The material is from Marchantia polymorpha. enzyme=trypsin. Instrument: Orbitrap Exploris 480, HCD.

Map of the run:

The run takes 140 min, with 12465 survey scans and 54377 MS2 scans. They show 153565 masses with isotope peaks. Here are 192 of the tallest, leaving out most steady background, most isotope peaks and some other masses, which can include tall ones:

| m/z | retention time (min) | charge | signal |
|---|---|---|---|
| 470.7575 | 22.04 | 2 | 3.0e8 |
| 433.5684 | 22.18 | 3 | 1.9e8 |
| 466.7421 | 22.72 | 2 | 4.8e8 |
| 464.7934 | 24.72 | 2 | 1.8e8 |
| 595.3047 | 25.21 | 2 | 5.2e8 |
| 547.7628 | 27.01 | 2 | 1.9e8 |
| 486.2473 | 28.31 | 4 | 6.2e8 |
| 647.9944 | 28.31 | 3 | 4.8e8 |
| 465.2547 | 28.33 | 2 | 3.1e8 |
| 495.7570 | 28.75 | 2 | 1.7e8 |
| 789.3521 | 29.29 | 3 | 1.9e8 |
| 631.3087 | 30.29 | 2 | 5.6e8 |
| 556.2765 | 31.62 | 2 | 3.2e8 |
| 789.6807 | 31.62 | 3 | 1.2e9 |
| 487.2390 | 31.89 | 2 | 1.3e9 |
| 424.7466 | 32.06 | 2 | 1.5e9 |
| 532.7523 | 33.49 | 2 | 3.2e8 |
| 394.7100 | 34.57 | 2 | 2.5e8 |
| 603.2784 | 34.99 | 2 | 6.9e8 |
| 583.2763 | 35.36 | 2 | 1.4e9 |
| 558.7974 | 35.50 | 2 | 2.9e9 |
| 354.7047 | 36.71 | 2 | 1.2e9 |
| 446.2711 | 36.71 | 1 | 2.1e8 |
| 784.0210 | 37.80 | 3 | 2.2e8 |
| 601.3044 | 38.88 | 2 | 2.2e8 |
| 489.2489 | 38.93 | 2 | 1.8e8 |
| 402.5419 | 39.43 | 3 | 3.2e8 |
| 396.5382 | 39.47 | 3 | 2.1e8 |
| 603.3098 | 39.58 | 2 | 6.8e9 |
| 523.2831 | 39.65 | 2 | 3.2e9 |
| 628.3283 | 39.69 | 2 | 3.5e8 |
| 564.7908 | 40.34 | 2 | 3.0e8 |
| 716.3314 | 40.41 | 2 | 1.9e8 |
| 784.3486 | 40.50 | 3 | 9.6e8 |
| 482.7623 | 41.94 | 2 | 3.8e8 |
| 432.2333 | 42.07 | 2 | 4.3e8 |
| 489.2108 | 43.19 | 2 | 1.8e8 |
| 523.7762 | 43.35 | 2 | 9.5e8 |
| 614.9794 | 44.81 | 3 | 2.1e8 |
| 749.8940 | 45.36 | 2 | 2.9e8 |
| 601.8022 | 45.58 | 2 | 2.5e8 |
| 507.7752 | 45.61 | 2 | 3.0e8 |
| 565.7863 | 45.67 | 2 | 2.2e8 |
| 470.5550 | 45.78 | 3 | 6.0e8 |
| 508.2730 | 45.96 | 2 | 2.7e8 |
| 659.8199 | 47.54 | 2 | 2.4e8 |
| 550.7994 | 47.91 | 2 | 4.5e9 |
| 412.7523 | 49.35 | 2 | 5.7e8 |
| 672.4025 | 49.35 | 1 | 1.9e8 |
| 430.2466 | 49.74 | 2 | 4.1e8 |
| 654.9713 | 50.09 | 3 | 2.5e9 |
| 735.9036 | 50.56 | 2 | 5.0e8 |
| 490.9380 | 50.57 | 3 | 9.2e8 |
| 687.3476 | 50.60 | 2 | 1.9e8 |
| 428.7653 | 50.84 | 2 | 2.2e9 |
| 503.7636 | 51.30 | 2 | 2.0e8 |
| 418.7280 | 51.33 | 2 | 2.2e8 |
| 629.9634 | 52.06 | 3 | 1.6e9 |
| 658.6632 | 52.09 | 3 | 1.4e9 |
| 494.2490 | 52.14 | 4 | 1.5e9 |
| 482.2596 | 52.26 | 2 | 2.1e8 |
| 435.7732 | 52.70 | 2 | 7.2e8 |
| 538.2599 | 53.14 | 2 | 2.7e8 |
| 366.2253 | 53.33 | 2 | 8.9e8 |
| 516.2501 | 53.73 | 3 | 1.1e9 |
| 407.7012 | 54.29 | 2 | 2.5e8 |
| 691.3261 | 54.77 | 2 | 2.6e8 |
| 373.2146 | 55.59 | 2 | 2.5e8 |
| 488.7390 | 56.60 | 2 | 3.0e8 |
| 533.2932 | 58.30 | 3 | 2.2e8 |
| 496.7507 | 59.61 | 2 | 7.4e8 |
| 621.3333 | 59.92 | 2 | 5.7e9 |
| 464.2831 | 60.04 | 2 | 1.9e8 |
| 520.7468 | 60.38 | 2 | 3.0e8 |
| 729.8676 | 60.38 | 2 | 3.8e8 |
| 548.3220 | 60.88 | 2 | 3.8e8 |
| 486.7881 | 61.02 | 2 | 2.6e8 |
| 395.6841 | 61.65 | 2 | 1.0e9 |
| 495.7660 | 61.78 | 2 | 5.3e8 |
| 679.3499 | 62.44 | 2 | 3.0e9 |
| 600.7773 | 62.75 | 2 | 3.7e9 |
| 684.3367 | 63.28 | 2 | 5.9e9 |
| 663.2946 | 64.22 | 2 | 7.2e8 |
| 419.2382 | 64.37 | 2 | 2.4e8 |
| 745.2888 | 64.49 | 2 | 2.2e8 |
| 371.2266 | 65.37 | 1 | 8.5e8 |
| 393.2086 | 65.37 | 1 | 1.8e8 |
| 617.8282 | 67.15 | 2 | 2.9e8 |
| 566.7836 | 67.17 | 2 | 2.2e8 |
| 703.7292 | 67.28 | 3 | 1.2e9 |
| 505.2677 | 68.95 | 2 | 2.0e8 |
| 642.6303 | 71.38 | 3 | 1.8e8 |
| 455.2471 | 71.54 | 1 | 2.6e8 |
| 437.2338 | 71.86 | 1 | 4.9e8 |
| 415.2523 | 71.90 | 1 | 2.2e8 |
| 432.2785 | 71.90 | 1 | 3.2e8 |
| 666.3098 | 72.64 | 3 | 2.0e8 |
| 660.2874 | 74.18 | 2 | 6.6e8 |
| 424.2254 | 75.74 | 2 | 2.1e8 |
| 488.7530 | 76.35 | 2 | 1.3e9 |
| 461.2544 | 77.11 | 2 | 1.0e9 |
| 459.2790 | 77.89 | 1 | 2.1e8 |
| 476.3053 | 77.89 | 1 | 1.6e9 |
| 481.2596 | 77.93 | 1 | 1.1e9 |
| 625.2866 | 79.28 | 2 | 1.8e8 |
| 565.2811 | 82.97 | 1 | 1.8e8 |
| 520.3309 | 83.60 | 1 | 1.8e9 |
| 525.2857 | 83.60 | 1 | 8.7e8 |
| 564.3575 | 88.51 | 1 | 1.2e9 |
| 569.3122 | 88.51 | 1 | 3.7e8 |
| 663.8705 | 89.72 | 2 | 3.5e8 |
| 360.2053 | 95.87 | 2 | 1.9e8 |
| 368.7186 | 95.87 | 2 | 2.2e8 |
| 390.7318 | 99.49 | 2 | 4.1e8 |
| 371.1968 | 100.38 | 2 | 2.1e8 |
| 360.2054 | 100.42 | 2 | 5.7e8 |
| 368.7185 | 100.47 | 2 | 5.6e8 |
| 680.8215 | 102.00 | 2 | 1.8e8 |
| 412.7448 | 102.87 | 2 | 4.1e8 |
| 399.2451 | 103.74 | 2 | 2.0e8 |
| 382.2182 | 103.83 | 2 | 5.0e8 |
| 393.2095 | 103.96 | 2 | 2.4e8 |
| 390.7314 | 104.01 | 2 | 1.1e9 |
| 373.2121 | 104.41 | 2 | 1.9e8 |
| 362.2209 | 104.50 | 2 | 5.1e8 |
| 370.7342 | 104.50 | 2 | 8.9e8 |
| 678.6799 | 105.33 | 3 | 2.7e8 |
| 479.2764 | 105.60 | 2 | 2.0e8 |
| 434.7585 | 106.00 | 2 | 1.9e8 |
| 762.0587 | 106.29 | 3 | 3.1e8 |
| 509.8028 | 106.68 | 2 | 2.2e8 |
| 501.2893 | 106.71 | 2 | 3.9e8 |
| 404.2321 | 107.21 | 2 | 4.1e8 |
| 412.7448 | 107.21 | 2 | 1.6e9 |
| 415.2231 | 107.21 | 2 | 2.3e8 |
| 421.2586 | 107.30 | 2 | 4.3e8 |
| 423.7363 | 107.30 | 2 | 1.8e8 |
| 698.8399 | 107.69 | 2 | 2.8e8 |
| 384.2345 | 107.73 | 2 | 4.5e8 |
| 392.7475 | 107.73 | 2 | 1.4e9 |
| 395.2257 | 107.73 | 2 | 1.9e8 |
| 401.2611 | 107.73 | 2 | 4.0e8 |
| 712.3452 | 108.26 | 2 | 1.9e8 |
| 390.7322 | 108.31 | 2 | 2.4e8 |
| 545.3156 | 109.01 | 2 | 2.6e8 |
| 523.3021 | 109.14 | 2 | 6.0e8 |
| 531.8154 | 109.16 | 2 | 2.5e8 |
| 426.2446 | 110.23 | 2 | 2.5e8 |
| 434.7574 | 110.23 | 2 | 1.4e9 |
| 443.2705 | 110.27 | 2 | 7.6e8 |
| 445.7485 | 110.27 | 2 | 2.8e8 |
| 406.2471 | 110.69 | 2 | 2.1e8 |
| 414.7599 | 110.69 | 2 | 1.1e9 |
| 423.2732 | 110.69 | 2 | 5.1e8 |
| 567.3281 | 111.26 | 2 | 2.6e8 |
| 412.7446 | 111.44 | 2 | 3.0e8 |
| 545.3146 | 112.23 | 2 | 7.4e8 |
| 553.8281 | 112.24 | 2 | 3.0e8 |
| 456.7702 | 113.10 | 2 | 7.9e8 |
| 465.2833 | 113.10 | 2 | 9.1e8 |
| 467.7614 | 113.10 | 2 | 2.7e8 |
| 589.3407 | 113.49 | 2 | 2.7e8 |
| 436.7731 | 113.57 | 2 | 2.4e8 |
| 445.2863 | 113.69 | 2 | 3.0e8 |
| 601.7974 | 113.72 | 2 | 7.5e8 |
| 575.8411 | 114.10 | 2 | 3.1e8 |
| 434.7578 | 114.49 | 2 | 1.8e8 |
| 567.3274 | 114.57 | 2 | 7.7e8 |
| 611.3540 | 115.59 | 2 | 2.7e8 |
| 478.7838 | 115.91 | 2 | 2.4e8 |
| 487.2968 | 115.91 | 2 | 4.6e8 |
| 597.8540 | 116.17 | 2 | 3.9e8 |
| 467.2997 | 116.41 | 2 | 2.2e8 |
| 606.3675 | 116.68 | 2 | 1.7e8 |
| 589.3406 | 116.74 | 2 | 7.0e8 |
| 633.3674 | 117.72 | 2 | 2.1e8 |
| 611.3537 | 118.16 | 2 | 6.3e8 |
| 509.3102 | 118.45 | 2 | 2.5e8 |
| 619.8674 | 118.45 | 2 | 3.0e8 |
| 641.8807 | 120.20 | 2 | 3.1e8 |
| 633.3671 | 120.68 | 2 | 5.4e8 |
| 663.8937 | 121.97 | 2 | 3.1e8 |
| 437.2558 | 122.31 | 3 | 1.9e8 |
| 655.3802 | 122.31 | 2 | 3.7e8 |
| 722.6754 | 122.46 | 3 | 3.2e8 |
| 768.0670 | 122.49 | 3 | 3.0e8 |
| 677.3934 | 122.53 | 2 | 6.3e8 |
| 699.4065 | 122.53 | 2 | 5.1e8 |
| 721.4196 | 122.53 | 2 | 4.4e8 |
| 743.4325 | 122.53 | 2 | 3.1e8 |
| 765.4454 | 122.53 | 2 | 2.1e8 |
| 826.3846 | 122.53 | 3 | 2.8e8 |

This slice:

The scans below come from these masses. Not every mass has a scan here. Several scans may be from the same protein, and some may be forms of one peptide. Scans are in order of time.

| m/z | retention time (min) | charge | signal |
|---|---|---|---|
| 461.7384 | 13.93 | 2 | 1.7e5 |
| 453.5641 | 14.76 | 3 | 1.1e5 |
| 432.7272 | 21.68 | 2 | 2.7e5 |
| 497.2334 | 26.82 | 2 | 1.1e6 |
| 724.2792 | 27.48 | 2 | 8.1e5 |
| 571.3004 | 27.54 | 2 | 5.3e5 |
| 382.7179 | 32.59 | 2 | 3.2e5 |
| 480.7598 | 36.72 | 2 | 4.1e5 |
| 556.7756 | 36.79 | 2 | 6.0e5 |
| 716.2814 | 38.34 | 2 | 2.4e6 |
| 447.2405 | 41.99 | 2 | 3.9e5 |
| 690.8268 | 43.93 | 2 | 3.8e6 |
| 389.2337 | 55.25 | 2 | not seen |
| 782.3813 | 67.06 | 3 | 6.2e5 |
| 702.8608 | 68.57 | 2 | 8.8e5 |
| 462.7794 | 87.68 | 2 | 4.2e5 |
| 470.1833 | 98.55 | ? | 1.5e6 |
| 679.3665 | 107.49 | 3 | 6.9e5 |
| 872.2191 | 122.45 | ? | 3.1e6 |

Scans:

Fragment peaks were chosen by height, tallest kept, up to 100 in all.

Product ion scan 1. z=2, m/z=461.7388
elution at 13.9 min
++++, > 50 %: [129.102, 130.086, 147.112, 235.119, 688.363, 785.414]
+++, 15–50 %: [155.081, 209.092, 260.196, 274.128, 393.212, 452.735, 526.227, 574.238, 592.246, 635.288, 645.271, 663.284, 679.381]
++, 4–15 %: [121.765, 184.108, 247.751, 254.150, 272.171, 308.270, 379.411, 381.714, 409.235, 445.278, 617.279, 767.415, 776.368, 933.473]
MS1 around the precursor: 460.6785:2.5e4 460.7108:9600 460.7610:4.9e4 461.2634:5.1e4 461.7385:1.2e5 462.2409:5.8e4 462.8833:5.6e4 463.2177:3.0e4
Assigned peaks: y1 = 147.112, y2 = 260.196, y4 = 445.278, y7 = 688.363, y8 = 785.414, y8^2+ = 393.212, b2 = 235.119, b6 = 592.246, b7 = 663.284, b8 = 776.368, y1-H2O = 129.102, y1-NH3 = 130.086, b3-H2O = 274.128, b6-H2O = 574.238, b7-H2O = 645.271, a7 = 635.288, p-H2O^2+ = 452.735, int(PG) = 155.081, int(PGGENA) = 526.227
Sequence: HPGGENALK
Certainty: high
Other candidates: -
Source protein: Cytochrome b5 heme-binding domain-containing protein (AXG93_1062s1070, A0A176W6I9)

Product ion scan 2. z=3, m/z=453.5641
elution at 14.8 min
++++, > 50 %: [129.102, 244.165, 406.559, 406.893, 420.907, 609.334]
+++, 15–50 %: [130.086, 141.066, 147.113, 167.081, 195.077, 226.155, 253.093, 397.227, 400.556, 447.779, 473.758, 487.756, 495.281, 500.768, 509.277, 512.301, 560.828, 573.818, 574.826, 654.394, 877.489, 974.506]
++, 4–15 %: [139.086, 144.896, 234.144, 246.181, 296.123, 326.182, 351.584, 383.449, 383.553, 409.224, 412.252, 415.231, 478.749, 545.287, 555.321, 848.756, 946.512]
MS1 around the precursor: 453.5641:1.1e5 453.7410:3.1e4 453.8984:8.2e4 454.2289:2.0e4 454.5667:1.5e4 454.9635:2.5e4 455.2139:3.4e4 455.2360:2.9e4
Assigned peaks: -
Sequence: none found

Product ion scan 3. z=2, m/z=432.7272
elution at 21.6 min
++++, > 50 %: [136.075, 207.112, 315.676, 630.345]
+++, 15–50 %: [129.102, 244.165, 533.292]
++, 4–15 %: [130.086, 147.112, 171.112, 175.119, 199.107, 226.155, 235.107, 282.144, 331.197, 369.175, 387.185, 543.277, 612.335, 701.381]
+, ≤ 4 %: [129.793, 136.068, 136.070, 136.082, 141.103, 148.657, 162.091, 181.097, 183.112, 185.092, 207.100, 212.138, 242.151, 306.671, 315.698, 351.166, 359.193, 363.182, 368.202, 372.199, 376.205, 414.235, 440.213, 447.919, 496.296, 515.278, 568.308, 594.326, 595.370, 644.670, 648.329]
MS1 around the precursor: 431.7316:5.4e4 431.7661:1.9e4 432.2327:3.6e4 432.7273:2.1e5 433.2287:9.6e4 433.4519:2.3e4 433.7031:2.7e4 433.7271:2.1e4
Assigned peaks: y1 = 147.112, y2 = 244.165, y3 = 331.197, y5 = 533.292, y6 = 630.345, y6^2+ = 315.676, y7 = 701.381, b2 = 235.107, y1-H2O = 129.102, y1-NH3 = 130.086, y2-H2O = 226.155, y4-H2O = 414.235, y5-H2O = 515.278, y6-H2O = 612.335, y6-H2O^2+ = 306.671, a2 = 207.112, int(PT-CO) = 171.112, int(PT-H2O) = 181.097, int(SP) = 185.092, int(PT) = 199.107, int(PTTS) = 387.185, immonium Y = 136.075
Sequence: YAPTTSPK
Certainty: high
Other candidates: -
Source protein: Glutathione peroxidase (MARPO_0023s0153, A0A2R6XCW3)

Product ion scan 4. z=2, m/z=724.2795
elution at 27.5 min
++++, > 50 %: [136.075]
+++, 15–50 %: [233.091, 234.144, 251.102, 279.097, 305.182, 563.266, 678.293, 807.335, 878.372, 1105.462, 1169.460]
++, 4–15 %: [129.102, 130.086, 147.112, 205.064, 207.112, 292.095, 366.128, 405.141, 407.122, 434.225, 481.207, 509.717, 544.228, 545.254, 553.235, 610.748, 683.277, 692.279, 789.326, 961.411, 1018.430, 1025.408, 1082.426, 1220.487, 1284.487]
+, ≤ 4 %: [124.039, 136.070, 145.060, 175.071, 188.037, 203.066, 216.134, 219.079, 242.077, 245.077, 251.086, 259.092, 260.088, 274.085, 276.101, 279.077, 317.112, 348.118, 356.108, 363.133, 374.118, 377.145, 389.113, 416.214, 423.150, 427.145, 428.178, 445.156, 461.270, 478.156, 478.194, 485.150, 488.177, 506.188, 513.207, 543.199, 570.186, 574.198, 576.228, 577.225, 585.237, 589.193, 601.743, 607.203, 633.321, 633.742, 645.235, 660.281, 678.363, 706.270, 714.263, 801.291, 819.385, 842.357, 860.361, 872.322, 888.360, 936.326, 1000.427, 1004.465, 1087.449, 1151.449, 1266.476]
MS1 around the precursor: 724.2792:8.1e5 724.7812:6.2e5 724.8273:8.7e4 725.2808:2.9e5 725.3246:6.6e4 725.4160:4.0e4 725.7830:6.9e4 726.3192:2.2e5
Assigned peaks: y1 = 147.112, y2 = 234.144, y3 = 305.182, y4 = 434.225, y5 = 563.266, y6 = 678.293, y7 = 807.335, y8 = 878.372, y9 = 1025.408, y9^2+ = 513.207, y10 = 1082.426, y11 = 1169.460, y11^2+ = 585.237, y12 = 1284.487, b2 = 279.097, b3 = 366.128, b4 = 423.150, b5 = 570.186, y1-H2O = 129.102, y1-NH3 = 130.086, y2-H2O = 216.134, y4-H2O = 416.214, y5-H2O = 545.254, y6-H2O = 660.281, y7-H2O = 789.326, y8-H2O = 860.361, y9-CH4SO = 961.411, y9-CH4SO^2+ = 481.207, y10-CH4SO = 1018.430, y11-CH4SO = 1105.462, y11-H2O = 1151.449, y11-CH4SO^2+ = 553.235, y11-H2O^2+ = 576.228, y12-CH4SO = 1220.487, y12-H2O = 1266.476, y12-H2O^2+ = 633.742, b3-H2O = 348.118, b4-H2O = 405.141, b5-CH4SO = 506.188, b6-CH4SO = 577.225, b7-CH4SO = 706.270, a2 = 251.102, p-CH4SO^2+ = 692.279, int(SG) = 145.060, int(DS-CO) = 175.071, int(DS) = 203.066, int(GM(+15.99)) = 205.064, int(M(+15.99)A) = 219.079, int(DSG-H2O) = 242.077, int(ED) = 245.077, int(EE) = 259.092, int(DSG) = 260.088, int(SGM(+15.99)-H2O) = 274.085, int(GM(+15.99)A) = 276.101, int(SGM(+15.99)) = 292.095, int(EDE-H2O) = 356.108, int(SGM(+15.99)A) = 363.133, int(EDE) = 374.118, int(DSGM(+15.99)) = 407.122, int(AEDE) = 445.156, immonium Y = 136.075
Sequence: YDSGM(+15.99)AEDEEASK
Certainty: high
Other candidates: -
Source protein: Fungal lipase-like domain-containing protein (AXG93_4118s1090, A0A176W0S3)

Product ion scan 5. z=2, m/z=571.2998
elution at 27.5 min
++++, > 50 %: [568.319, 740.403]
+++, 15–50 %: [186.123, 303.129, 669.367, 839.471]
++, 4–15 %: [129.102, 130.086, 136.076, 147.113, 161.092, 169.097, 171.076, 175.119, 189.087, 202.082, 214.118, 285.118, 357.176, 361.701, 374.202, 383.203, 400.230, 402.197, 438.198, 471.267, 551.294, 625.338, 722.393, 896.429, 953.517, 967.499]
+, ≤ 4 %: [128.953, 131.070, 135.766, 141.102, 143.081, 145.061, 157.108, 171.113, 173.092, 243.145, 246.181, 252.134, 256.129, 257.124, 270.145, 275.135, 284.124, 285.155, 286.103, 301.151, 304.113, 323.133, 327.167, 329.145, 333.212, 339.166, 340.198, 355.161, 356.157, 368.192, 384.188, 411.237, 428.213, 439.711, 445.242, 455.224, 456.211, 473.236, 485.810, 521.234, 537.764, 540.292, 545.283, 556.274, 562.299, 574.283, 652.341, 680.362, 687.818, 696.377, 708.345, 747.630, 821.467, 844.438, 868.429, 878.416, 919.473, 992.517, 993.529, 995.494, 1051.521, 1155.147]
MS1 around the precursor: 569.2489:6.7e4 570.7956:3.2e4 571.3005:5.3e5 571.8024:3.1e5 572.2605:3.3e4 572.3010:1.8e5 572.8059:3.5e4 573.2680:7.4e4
Assigned peaks: y1 = 175.119, y4 = 400.230, y5 = 471.267, y6 = 568.319, y7 = 669.367, y8 = 740.403, y9 = 839.471, y10 = 953.517, b2 = 189.087, b3 = 303.129, b4 = 402.197, b5 = 473.236, b6 = 574.283, y1-H2O = 157.108, y4-NH3 = 383.203, y6-NH3 = 551.294, y7-NH3 = 652.341, y8-H2O = 722.393, y8-H2O^2+ = 361.701, y9-H2O = 821.467, y9-H2O^2+ = 411.237, b2-H2O = 171.076, b3-H2O = 285.118, b3-NH3 = 286.103, b4-H2O = 384.188, b5-H2O = 455.224, b5-NH3 = 456.211, b6-H2O = 556.274, a2 = 161.092, a3 = 275.135, a4 = 374.202, a5 = 445.242, p-H2O^2+ = 562.299, int(PA-CO) = 141.102, int(PA) = 169.097, int(VA) = 171.113, int(AT) = 173.092, int(NV-CO) = 186.123, int(SN) = 202.082, int(NV) = 214.118, int(ATP-H2O) = 252.134, int(ATP) = 270.145, int(NVA) = 285.155, int(SNV) = 301.151
Sequence: TSNVATPAPAGR
Certainty: high
Other candidates: -
Source protein: Serine/threonine protein phosphatase 2A regulatory subunit (Mp_1g29380, A0AAF6AVI6)

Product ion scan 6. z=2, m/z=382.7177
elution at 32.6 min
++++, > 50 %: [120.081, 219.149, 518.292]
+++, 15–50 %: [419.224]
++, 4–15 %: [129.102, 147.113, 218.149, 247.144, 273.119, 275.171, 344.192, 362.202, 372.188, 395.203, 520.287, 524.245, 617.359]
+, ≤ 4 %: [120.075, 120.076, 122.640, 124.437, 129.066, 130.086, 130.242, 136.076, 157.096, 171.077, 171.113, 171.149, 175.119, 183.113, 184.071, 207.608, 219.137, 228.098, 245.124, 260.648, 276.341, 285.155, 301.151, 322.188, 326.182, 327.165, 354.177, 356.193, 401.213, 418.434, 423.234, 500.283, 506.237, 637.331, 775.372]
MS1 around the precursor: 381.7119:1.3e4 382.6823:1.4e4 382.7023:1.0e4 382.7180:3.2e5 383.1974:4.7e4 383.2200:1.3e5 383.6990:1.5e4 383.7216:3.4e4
Assigned peaks: y1 = 147.113, y2 = 218.149, y3 = 275.171, y4 = 362.202, y5 = 419.224, y6 = 518.292, y7 = 617.359, b2 = 247.144, y1-H2O = 129.102, y1-NH3 = 130.086, y4-H2O = 344.192, y5-H2O = 401.213, y6-H2O = 500.283, a2 = 219.149, int(GA) = 129.066, int(VG) = 157.096, int(GSGA) = 273.119, int(VGSG) = 301.151, immonium F = 120.081
Sequence: FVVGSGAK
Certainty: high
Other candidates: -
Source protein: Actin-related protein 2/3 complex subunit (Mp_4g20510, A0AAF6BBZ8)

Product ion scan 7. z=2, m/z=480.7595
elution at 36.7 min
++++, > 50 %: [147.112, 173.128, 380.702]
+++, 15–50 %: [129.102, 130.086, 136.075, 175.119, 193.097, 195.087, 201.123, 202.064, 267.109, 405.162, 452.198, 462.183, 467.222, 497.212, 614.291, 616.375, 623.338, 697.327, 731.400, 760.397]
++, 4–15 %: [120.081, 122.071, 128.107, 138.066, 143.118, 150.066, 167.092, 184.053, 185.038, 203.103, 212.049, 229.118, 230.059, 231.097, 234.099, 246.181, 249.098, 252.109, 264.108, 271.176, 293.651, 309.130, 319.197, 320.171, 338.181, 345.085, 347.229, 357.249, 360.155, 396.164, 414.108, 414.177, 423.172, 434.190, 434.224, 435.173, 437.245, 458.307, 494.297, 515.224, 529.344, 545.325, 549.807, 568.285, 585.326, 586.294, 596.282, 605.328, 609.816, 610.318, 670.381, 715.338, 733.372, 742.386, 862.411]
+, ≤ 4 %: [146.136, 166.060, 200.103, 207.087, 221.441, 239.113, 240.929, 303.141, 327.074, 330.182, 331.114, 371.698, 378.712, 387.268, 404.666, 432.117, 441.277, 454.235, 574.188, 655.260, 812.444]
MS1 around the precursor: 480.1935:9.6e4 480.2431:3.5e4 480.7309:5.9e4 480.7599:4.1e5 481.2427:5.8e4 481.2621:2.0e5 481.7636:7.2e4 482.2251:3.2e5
Assigned peaks: y1 = 147.112, y2 = 246.181, y3 = 347.229, y4 = 494.297, y5 = 623.338, y6 = 760.397, y6^2+ = 380.702, y7^2+ = 437.245, b2 = 201.123, b3 = 338.181, b4 = 467.222, b5 = 614.291, b6 = 715.338, y1-H2O = 129.102, y1-NH3 = 130.086, y5-H2O = 605.328, y6-H2O = 742.386, y6-H2O^2+ = 371.698, b3-H2O = 320.171, b5-H2O = 596.282, b6-H2O = 697.327, a2 = 173.128, a5 = 586.294, int(HE-CO) = 239.113, int(HE-H2O) = 249.098, int(HE) = 267.109, int(HEF-H2O) = 396.164, int(HEF) = 414.177, int(HEFT) = 515.224, immonium F = 120.081
Sequence: SIHEFTVK
Certainty: high
Other candidates: -
Source protein: Glutathione peroxidase (MARPO_0023s0153, A0A2R6XCW3)

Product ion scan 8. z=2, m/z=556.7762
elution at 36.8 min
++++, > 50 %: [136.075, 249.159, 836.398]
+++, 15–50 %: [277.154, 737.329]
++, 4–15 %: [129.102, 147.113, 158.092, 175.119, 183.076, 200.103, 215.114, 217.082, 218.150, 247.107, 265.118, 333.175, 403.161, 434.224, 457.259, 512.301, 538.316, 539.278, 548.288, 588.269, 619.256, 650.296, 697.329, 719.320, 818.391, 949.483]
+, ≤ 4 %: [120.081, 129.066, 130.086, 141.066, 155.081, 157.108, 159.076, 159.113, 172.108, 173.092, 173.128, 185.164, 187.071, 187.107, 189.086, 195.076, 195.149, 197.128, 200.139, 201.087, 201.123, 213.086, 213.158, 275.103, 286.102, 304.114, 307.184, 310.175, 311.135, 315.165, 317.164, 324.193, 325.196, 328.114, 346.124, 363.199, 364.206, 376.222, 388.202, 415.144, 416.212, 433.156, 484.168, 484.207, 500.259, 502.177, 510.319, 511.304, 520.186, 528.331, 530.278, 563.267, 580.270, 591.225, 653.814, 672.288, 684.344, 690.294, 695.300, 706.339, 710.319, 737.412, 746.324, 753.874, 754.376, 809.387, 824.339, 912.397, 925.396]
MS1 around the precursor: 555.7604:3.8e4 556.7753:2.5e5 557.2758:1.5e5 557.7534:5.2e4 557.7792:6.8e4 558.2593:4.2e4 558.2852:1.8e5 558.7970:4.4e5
Assigned peaks: y1 = 147.113, y2 = 218.150, y3 = 333.175, y4 = 434.224, y5 = 563.267, y6 = 650.296, y7 = 737.329, y8 = 836.398, y9 = 949.483, b2 = 277.154, b3 = 376.222, y1-H2O = 129.102, y1-NH3 = 130.086, y2-H2O = 200.139, y2-NH3 = 201.123, y3-H2O = 315.165, y4-H2O = 416.212, y7-H2O = 719.320, y8-H2O = 818.391, a2 = 249.159, int(DA-CO) = 159.076, int(VS-CO) = 159.113, int(IV-CO) = 185.164, int(DA) = 187.071, int(VS) = 187.107, int(SE-CO) = 189.086, int(IV) = 213.158, int(SE) = 217.082, int(SSE-H2O) = 286.102, int(SSE) = 304.114, int(ETD-H2O) = 328.114, int(ETD) = 346.124, int(SETD) = 433.156, immonium Y = 136.075
Sequence: YIVSSETDAK
Certainty: high
Other candidates: -
Source protein: Serine/threonine protein phosphatase 2A regulatory subunit (Mp_1g29380, A0AAF6AVI6)

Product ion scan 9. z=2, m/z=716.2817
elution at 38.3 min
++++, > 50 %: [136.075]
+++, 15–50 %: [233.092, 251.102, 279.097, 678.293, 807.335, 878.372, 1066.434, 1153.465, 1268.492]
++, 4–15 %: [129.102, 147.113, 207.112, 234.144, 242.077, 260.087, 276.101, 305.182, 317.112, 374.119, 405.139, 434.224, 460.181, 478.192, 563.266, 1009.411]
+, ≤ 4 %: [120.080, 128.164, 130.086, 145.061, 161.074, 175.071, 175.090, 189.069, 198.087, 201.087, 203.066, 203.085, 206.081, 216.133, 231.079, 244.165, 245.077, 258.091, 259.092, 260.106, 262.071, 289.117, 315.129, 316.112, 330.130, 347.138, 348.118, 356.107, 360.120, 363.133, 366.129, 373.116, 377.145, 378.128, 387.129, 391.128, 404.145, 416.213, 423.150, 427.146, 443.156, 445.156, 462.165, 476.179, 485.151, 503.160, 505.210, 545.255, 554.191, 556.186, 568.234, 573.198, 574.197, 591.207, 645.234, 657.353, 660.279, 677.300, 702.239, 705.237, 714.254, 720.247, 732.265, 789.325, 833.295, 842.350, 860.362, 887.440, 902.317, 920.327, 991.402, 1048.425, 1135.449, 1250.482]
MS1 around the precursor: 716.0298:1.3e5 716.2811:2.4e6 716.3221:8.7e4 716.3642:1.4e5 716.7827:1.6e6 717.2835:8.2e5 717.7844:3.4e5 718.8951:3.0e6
Compared with scan 4, this peptide measures about 16.00 Da lighter. The peaks in common include that scan's y1, y2, y3, y4, y5, y6, y7 and y8. Moved by the same mass, divided by the ion's charge: scan 4's b5 to 554.191, y9 to 1009.411, y9^2+ to 505.210, y10 to 1066.434, y11 to 1153.465.
Assigned peaks: y1 = 147.113, y2 = 234.144, y3 = 305.182, y4 = 434.224, y5 = 563.266, y6 = 678.293, y7 = 807.335, y8 = 878.372, y9 = 1009.411, y9^2+ = 505.210, y10 = 1066.434, y11 = 1153.465, y12 = 1268.492, b2 = 279.097, b3 = 366.129, b4 = 423.150, b5 = 554.191, y1-H2O = 129.102, y1-NH3 = 130.086, y2-H2O = 216.133, y4-H2O = 416.213, y5-H2O = 545.255, y6-H2O = 660.279, y7-H2O = 789.325, y8-H2O = 860.362, y9-H2O = 991.402, y10-H2O = 1048.425, y11-H2O = 1135.449, y11-H2O^2+ = 568.234, y12-H2O = 1250.482, b3-H2O = 348.118, b4-H2O = 405.139, a2 = 251.102, int(SG) = 145.061, int(GM-CO) = 161.074, int(DS-CO) = 175.071, int(MA-CO) = 175.090, int(GM) = 189.069, int(AE) = 201.087, int(DS) = 203.066, int(MA) = 203.085, int(DSG-H2O) = 242.077, int(ED) = 245.077, int(SGM-H2O) = 258.091, int(EE) = 259.092, int(DSG) = 260.087, int(GMA) = 260.106, int(SGM) = 276.101, int(AED) = 316.112, int(EEA) = 330.130, int(SGMA) = 347.138, int(EDE-H2O) = 356.107, int(EDE) = 374.119, int(DSGM) = 391.128, int(AEDE) = 445.156, int(EDEE) = 503.160, immonium Y = 136.075
Sequence: YDSGMAEDEEASK
Certainty: high
Other candidates: -
Source protein: Fungal lipase-like domain-containing protein (AXG93_4118s1090, A0A176W0S3)

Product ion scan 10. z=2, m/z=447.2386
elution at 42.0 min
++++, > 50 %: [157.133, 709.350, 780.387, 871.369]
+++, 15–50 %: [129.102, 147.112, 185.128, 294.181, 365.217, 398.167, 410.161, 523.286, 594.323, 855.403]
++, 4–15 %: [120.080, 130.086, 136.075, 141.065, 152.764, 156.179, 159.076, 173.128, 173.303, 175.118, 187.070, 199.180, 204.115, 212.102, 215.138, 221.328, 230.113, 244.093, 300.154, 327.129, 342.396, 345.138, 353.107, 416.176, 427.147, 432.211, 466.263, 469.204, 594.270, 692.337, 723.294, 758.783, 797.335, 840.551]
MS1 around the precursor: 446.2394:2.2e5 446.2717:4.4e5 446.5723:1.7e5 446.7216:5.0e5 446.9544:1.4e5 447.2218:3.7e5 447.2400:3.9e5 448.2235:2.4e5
Assigned peaks: y1 = 147.112, y2 = 294.181, y3 = 365.217, y4 = 466.263, y5 = 523.286, y6 = 594.323, y7 = 709.350, y8 = 780.387, b2 = 185.128, b3 = 300.154, y1-H2O = 129.102, y1-NH3 = 130.086, a2 = 157.133, int(GT-H2O) = 141.065, int(GT) = 159.076, int(AD) = 187.070, int(AGT-H2O) = 212.102, int(AGT) = 230.113, int(DAG) = 244.093, int(DAGT) = 345.138, immonium F = 120.080
Sequence: LADAGTAFK
Certainty: high
Other candidates: -
Source protein: Phosphate transporter (AXG93_1860s1030, A0A176VEG6)

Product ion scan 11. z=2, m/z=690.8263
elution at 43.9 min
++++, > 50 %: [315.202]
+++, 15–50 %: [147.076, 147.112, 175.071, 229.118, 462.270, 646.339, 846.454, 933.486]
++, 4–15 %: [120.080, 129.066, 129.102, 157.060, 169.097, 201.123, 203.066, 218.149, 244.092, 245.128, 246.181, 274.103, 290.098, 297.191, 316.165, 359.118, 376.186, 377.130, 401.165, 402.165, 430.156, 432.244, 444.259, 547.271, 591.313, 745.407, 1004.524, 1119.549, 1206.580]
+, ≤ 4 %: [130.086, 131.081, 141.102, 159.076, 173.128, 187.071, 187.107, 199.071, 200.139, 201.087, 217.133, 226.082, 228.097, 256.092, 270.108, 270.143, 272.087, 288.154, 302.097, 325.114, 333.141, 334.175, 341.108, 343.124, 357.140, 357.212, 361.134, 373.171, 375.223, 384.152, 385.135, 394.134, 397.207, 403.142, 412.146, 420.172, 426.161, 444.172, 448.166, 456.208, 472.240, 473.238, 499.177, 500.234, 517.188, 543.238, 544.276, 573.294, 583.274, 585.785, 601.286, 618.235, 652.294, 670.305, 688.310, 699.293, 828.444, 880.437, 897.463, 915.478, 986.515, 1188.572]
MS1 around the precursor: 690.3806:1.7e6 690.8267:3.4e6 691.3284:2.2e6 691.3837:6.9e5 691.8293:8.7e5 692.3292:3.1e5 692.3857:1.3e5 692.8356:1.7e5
Assigned peaks: -
Sequence: unassigned

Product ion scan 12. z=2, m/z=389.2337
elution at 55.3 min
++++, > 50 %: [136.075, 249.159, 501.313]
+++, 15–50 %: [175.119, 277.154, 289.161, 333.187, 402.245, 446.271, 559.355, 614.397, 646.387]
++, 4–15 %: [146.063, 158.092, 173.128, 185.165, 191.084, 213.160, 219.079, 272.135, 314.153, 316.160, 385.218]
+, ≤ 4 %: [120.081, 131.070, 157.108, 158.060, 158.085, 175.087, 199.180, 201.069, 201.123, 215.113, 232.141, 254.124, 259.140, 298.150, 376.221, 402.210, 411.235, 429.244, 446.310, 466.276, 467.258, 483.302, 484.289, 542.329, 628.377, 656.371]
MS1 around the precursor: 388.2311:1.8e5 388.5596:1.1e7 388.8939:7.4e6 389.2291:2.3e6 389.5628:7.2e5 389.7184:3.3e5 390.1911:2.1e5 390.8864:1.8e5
Assigned peaks: y1 = 175.119, y2 = 232.141, y3 = 289.161, y4 = 402.245, y5 = 501.313, y6 = 614.397, b2 = 277.154, b3 = 376.221, y1-H2O = 157.108, y1-NH3 = 158.092, y2-NH3 = 215.113, y3-NH3 = 272.135, y4-NH3 = 385.218, y5-NH3 = 484.289, a2 = 249.159, int(LV-CO) = 185.165, int(LV) = 213.160, immonium Y = 136.075
Sequence: YLVIGGR
Certainty: high
Other candidates: -
Source protein: BING4 C-terminal domain-containing protein (AXG93_1502s1240, A0A176WDN7)
Likely also present: MSILGTR/2 at m/z 389.22, with b2 = 219.079, y3 = 333.187, y4 = 446.271, y5 = 559.355, y6 = 646.387

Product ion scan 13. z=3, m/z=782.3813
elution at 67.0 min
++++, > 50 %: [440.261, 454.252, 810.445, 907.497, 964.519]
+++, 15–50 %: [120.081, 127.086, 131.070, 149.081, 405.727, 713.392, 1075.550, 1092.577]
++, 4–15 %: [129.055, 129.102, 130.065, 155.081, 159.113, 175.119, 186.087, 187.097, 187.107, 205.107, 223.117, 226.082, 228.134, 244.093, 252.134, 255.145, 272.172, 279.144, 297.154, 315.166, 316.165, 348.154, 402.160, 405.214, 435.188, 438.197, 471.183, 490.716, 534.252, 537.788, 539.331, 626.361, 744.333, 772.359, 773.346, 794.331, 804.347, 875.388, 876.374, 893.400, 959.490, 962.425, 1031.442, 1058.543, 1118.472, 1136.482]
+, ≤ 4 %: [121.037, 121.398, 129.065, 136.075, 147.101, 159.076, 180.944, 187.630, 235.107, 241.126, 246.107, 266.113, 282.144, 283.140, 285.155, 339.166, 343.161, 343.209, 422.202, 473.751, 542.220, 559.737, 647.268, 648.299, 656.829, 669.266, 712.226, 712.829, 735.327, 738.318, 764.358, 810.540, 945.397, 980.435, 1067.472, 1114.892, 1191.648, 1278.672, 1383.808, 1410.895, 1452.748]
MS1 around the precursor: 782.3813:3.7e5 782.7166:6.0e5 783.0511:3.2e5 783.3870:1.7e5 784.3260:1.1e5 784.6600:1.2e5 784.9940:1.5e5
Assigned peaks: y1 = 175.119, y2 = 272.172, y3 = 343.209, y4 = 440.261, y5 = 539.331, y6 = 626.361, y7 = 713.392, y8 = 810.445, y8^2+ = 405.727, y9 = 907.497, y9^2+ = 454.252, y10 = 964.519, y11 = 1092.577, y12 = 1191.648, y13 = 1278.672, y15 = 1452.748, b2 = 187.107, b4 = 405.214, b5 = 534.252, b6 = 648.299, b7 = 735.327, b9 = 893.400, b10 = 980.435, b11 = 1067.472, y2-NH3 = 255.145, y11-NH3 = 1075.550, y11-H2O^2+ = 537.788, b3-H2O = 316.165, b8-H2O = 804.347, b9-H2O = 875.388, b9-NH3 = 876.374, b10-H2O = 962.425, b12-H2O = 1136.482, a2 = 159.113, int(GP-CO) = 127.086, int(GP) = 155.081, int(SA) = 159.076, int(QG) = 186.087, int(EN-H2O) = 226.082, int(VQ) = 228.134, int(SF) = 235.107, int(EN) = 244.093, int(SSA) = 246.107, int(GPP) = 252.134, int(PPS) = 282.144, int(QGP) = 283.140, int(VQG) = 285.155, int(SVQ-H2O) = 297.154, int(SVQ) = 315.166, int(GPPS) = 339.166, int(FAE) = 348.154, int(AENS) = 402.160, int(SFAE) = 435.188, immonium F = 120.081
Sequence: VSFAENSSASSSVQGPPSSVPAPR
Certainty: high
Other candidates: -
Source protein: Uncharacterized protein (Mp_4g05140, A0AAF6B6J3)

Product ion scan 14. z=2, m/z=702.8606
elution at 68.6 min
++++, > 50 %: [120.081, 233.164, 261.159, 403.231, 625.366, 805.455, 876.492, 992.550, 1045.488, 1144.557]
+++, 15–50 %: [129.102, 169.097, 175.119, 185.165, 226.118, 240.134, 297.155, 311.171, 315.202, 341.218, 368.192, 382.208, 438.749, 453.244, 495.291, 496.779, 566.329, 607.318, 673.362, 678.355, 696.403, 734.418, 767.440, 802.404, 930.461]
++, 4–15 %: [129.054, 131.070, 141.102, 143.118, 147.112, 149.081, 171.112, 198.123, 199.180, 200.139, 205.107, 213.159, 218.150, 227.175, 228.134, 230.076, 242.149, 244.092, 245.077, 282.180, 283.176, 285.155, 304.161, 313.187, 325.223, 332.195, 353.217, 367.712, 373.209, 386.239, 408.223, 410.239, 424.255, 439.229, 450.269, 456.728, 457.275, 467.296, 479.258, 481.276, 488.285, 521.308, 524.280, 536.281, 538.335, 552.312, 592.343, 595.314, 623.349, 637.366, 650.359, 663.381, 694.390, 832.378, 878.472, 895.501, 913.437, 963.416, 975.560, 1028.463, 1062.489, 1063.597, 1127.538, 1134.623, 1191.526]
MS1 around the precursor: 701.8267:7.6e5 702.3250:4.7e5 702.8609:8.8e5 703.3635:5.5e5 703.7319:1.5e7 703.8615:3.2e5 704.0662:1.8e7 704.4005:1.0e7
Assigned peaks: y1 = 175.119, y2 = 304.161, y3 = 403.231, y6 = 673.362, y7 = 802.404, y8 = 930.461, y9 = 1045.488, y10 = 1144.557, b2 = 261.159, y8-NH3 = 913.437, y8-H2O^2+ = 456.728, y9-NH3 = 1028.463, y10-NH3 = 1127.538, a2 = 233.164, int(NVV) = 313.187, immonium F = 120.081
Sequence: FLVDQEGNVVER
Certainty: high
Other candidates: -
Source protein: Glutathione peroxidase (MARPO_0023s0153, A0A2R6XCW3)
Likely also present: APAIAAAPAAAVAAPQAAPAAAPAK/3 at m/z 703.73, with y1 = 147.112, b2 = 169.097, y2 = 218.150, b3 = 240.134, y3 = 315.202, b4 = 353.217, y4 = 386.239, b5 = 424.255, y5 = 457.275, b6 = 495.291, b7 = 566.329, y7 = 625.366, b8 = 663.381, y8 = 696.403, b9 = 734.418, y9 = 767.440, b10 = 805.455, b11 = 876.492, y10 = 895.501, b12 = 975.560, y11 = 992.550, y13 = 1134.623

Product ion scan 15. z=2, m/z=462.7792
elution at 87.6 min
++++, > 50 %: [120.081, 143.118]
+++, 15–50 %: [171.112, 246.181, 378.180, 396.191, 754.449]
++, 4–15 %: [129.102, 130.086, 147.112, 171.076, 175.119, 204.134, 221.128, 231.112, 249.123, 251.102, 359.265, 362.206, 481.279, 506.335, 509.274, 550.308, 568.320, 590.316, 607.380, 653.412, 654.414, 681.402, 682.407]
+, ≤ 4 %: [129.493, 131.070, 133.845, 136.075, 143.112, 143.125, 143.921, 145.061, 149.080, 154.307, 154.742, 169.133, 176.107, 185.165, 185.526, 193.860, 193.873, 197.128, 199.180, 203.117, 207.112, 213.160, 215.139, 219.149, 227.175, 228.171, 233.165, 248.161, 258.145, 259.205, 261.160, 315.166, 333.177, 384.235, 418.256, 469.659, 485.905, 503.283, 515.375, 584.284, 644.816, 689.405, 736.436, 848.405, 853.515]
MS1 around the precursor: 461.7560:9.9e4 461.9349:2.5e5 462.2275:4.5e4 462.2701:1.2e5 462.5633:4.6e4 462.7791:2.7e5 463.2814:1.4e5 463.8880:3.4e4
Assigned peaks: y1 = 147.112, y2 = 246.181, y3 = 359.265, y4 = 506.335, y5 = 607.380, y6 = 754.449, y7 = 853.515, b2 = 171.112, y1-H2O = 129.102, y1-NH3 = 130.086, y2-H2O = 228.171, y6-H2O = 736.436, y7-H2O^2+ = 418.256, a2 = 143.118, int(IV-CO) = 185.165, int(IV) = 213.160, int(FT-CO) = 221.128, int(FT-H2O) = 231.112, int(FI-CO) = 233.165, int(FT) = 249.123, int(FI) = 261.160, int(TFI) = 362.206, int(FTF-H2O) = 378.180, int(FTF) = 396.191, int(FTFI) = 509.274, immonium F = 120.081
Sequence: AVFTFIVK
Certainty: high
Other candidates: -
Source protein: 60S acidic ribosomal protein P3 (AXG93_2834s1060, A0A176WHU5)

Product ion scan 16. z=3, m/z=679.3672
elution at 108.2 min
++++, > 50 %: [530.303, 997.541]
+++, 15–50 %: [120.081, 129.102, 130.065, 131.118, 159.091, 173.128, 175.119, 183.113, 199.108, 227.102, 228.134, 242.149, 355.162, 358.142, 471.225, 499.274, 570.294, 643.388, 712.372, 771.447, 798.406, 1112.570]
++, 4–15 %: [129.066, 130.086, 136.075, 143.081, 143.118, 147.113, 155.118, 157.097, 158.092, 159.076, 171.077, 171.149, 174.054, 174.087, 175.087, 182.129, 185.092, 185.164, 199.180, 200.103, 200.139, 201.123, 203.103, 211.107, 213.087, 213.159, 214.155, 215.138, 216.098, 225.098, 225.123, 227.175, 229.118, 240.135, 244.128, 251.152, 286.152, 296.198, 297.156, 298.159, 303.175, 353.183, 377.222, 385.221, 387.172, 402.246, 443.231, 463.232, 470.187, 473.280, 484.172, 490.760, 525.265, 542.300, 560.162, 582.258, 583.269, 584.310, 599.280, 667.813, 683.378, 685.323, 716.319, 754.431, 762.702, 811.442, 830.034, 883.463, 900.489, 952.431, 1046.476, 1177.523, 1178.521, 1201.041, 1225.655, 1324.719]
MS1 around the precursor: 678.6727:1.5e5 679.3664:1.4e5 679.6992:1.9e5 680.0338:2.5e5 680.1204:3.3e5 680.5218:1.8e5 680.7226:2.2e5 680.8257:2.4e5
Assigned peaks: y1 = 175.119, y2 = 303.175, y3 = 402.246, y4 = 473.280, y5 = 530.303, y6 = 643.388, y7 = 771.447, y8 = 900.489, y9 = 997.541, y9^2+ = 499.274, y10 = 1112.570, y11 = 1225.655, y12 = 1324.719, b2 = 242.149, b5 = 599.280, b6 = 712.372, b7 = 811.442, y1-NH3 = 158.092, y2-NH3 = 286.152, y3-NH3 = 385.221, y8-NH3 = 883.463, y9-NH3^2+ = 490.760, b2-NH3 = 225.123, b5-NH3 = 582.258, a2 = 214.155, int(GAV) = 228.134, int(QPE) = 355.162, int(PEM) = 358.142, int(DPEQ) = 470.187, int(PEMI) = 471.225, int(PEQIG) = 525.265, int(PEMIV) = 570.294, int(PEMIVL) = 683.378
Sequence: LQPEMIVLDPEQIGAVQR
Certainty: high
Other candidates: -
Source protein: BING4 C-terminal domain-containing protein (AXG93_1502s1240, A0A176WDN7)

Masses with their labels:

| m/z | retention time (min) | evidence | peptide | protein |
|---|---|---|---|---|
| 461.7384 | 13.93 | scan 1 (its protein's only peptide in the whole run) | HPGGENALK | Cytochrome b5 heme-binding domain-containing protein (A0A176W6I9) (rests on one peptide) |
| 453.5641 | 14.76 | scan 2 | unknown | - |
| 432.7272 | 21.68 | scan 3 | YAPTTSPK | Glutathione peroxidase (A0A2R6XCW3) |
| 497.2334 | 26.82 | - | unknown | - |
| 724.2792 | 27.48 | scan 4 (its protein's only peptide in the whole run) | YDSGM(+15.99)AEDEEASK | Fungal lipase-like domain-containing protein (A0A176W0S3) (rests on one peptide) |
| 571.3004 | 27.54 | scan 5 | TSNVATPAPAGR | Serine/threonine protein phosphatase 2A regulatory subunit (A0AAF6AVI6) |
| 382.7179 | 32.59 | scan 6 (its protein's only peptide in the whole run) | FVVGSGAK | Actin-related protein 2/3 complex subunit (A0AAF6BBZ8) (rests on one peptide) |
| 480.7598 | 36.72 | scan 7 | SIHEFTVK | Glutathione peroxidase (A0A2R6XCW3) |
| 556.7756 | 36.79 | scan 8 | YIVSSETDAK | Serine/threonine protein phosphatase 2A regulatory subunit (A0AAF6AVI6) |
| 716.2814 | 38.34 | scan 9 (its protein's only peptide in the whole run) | YDSGMAEDEEASK | Fungal lipase-like domain-containing protein (A0A176W0S3) (rests on one peptide) |
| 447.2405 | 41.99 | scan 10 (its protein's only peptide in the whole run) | LADAGTAFK | Phosphate transporter (A0A176VEG6) (rests on one peptide) |
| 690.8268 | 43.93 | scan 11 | unknown | - |
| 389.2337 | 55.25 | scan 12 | YLVIGGR | BING4 C-terminal domain-containing protein (A0A176WDN7) |
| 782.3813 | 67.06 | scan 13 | VSFAENSSASSSVQGPPSSVPAPR | Uncharacterized protein (A0AAF6B6J3) |
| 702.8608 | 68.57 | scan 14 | FLVDQEGNVVER | Glutathione peroxidase (A0A2R6XCW3) |
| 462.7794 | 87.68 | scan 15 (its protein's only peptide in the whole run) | AVFTFIVK | 60S acidic ribosomal protein P3 (A0A176WHU5) (rests on one peptide) |
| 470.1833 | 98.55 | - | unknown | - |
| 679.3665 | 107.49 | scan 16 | LQPEMIVLDPEQIGAVQR | BING4 C-terminal domain-containing protein (A0A176WDN7) |
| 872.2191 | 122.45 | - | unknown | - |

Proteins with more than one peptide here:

- Scans 3, 7 and 14: 3 peptides of Glutathione peroxidase (MARPO_0023s0153, A0A2R6XCW3). These scans cover residues 102-109 and 230-249 of its 276 residues.
- Scans 5 and 8: 2 peptides of Serine/threonine protein phosphatase 2A regulatory subunit (Mp_1g29380, A0AAF6AVI6). These scans cover residues 75-86 and 229-238 of its 554 residues.
- Scans 12 and 16: 2 peptides of BING4 C-terminal domain-containing protein (AXG93_1502s1240, A0A176WDN7). These scans cover residues 140-146 and 438-455 of its 544 residues.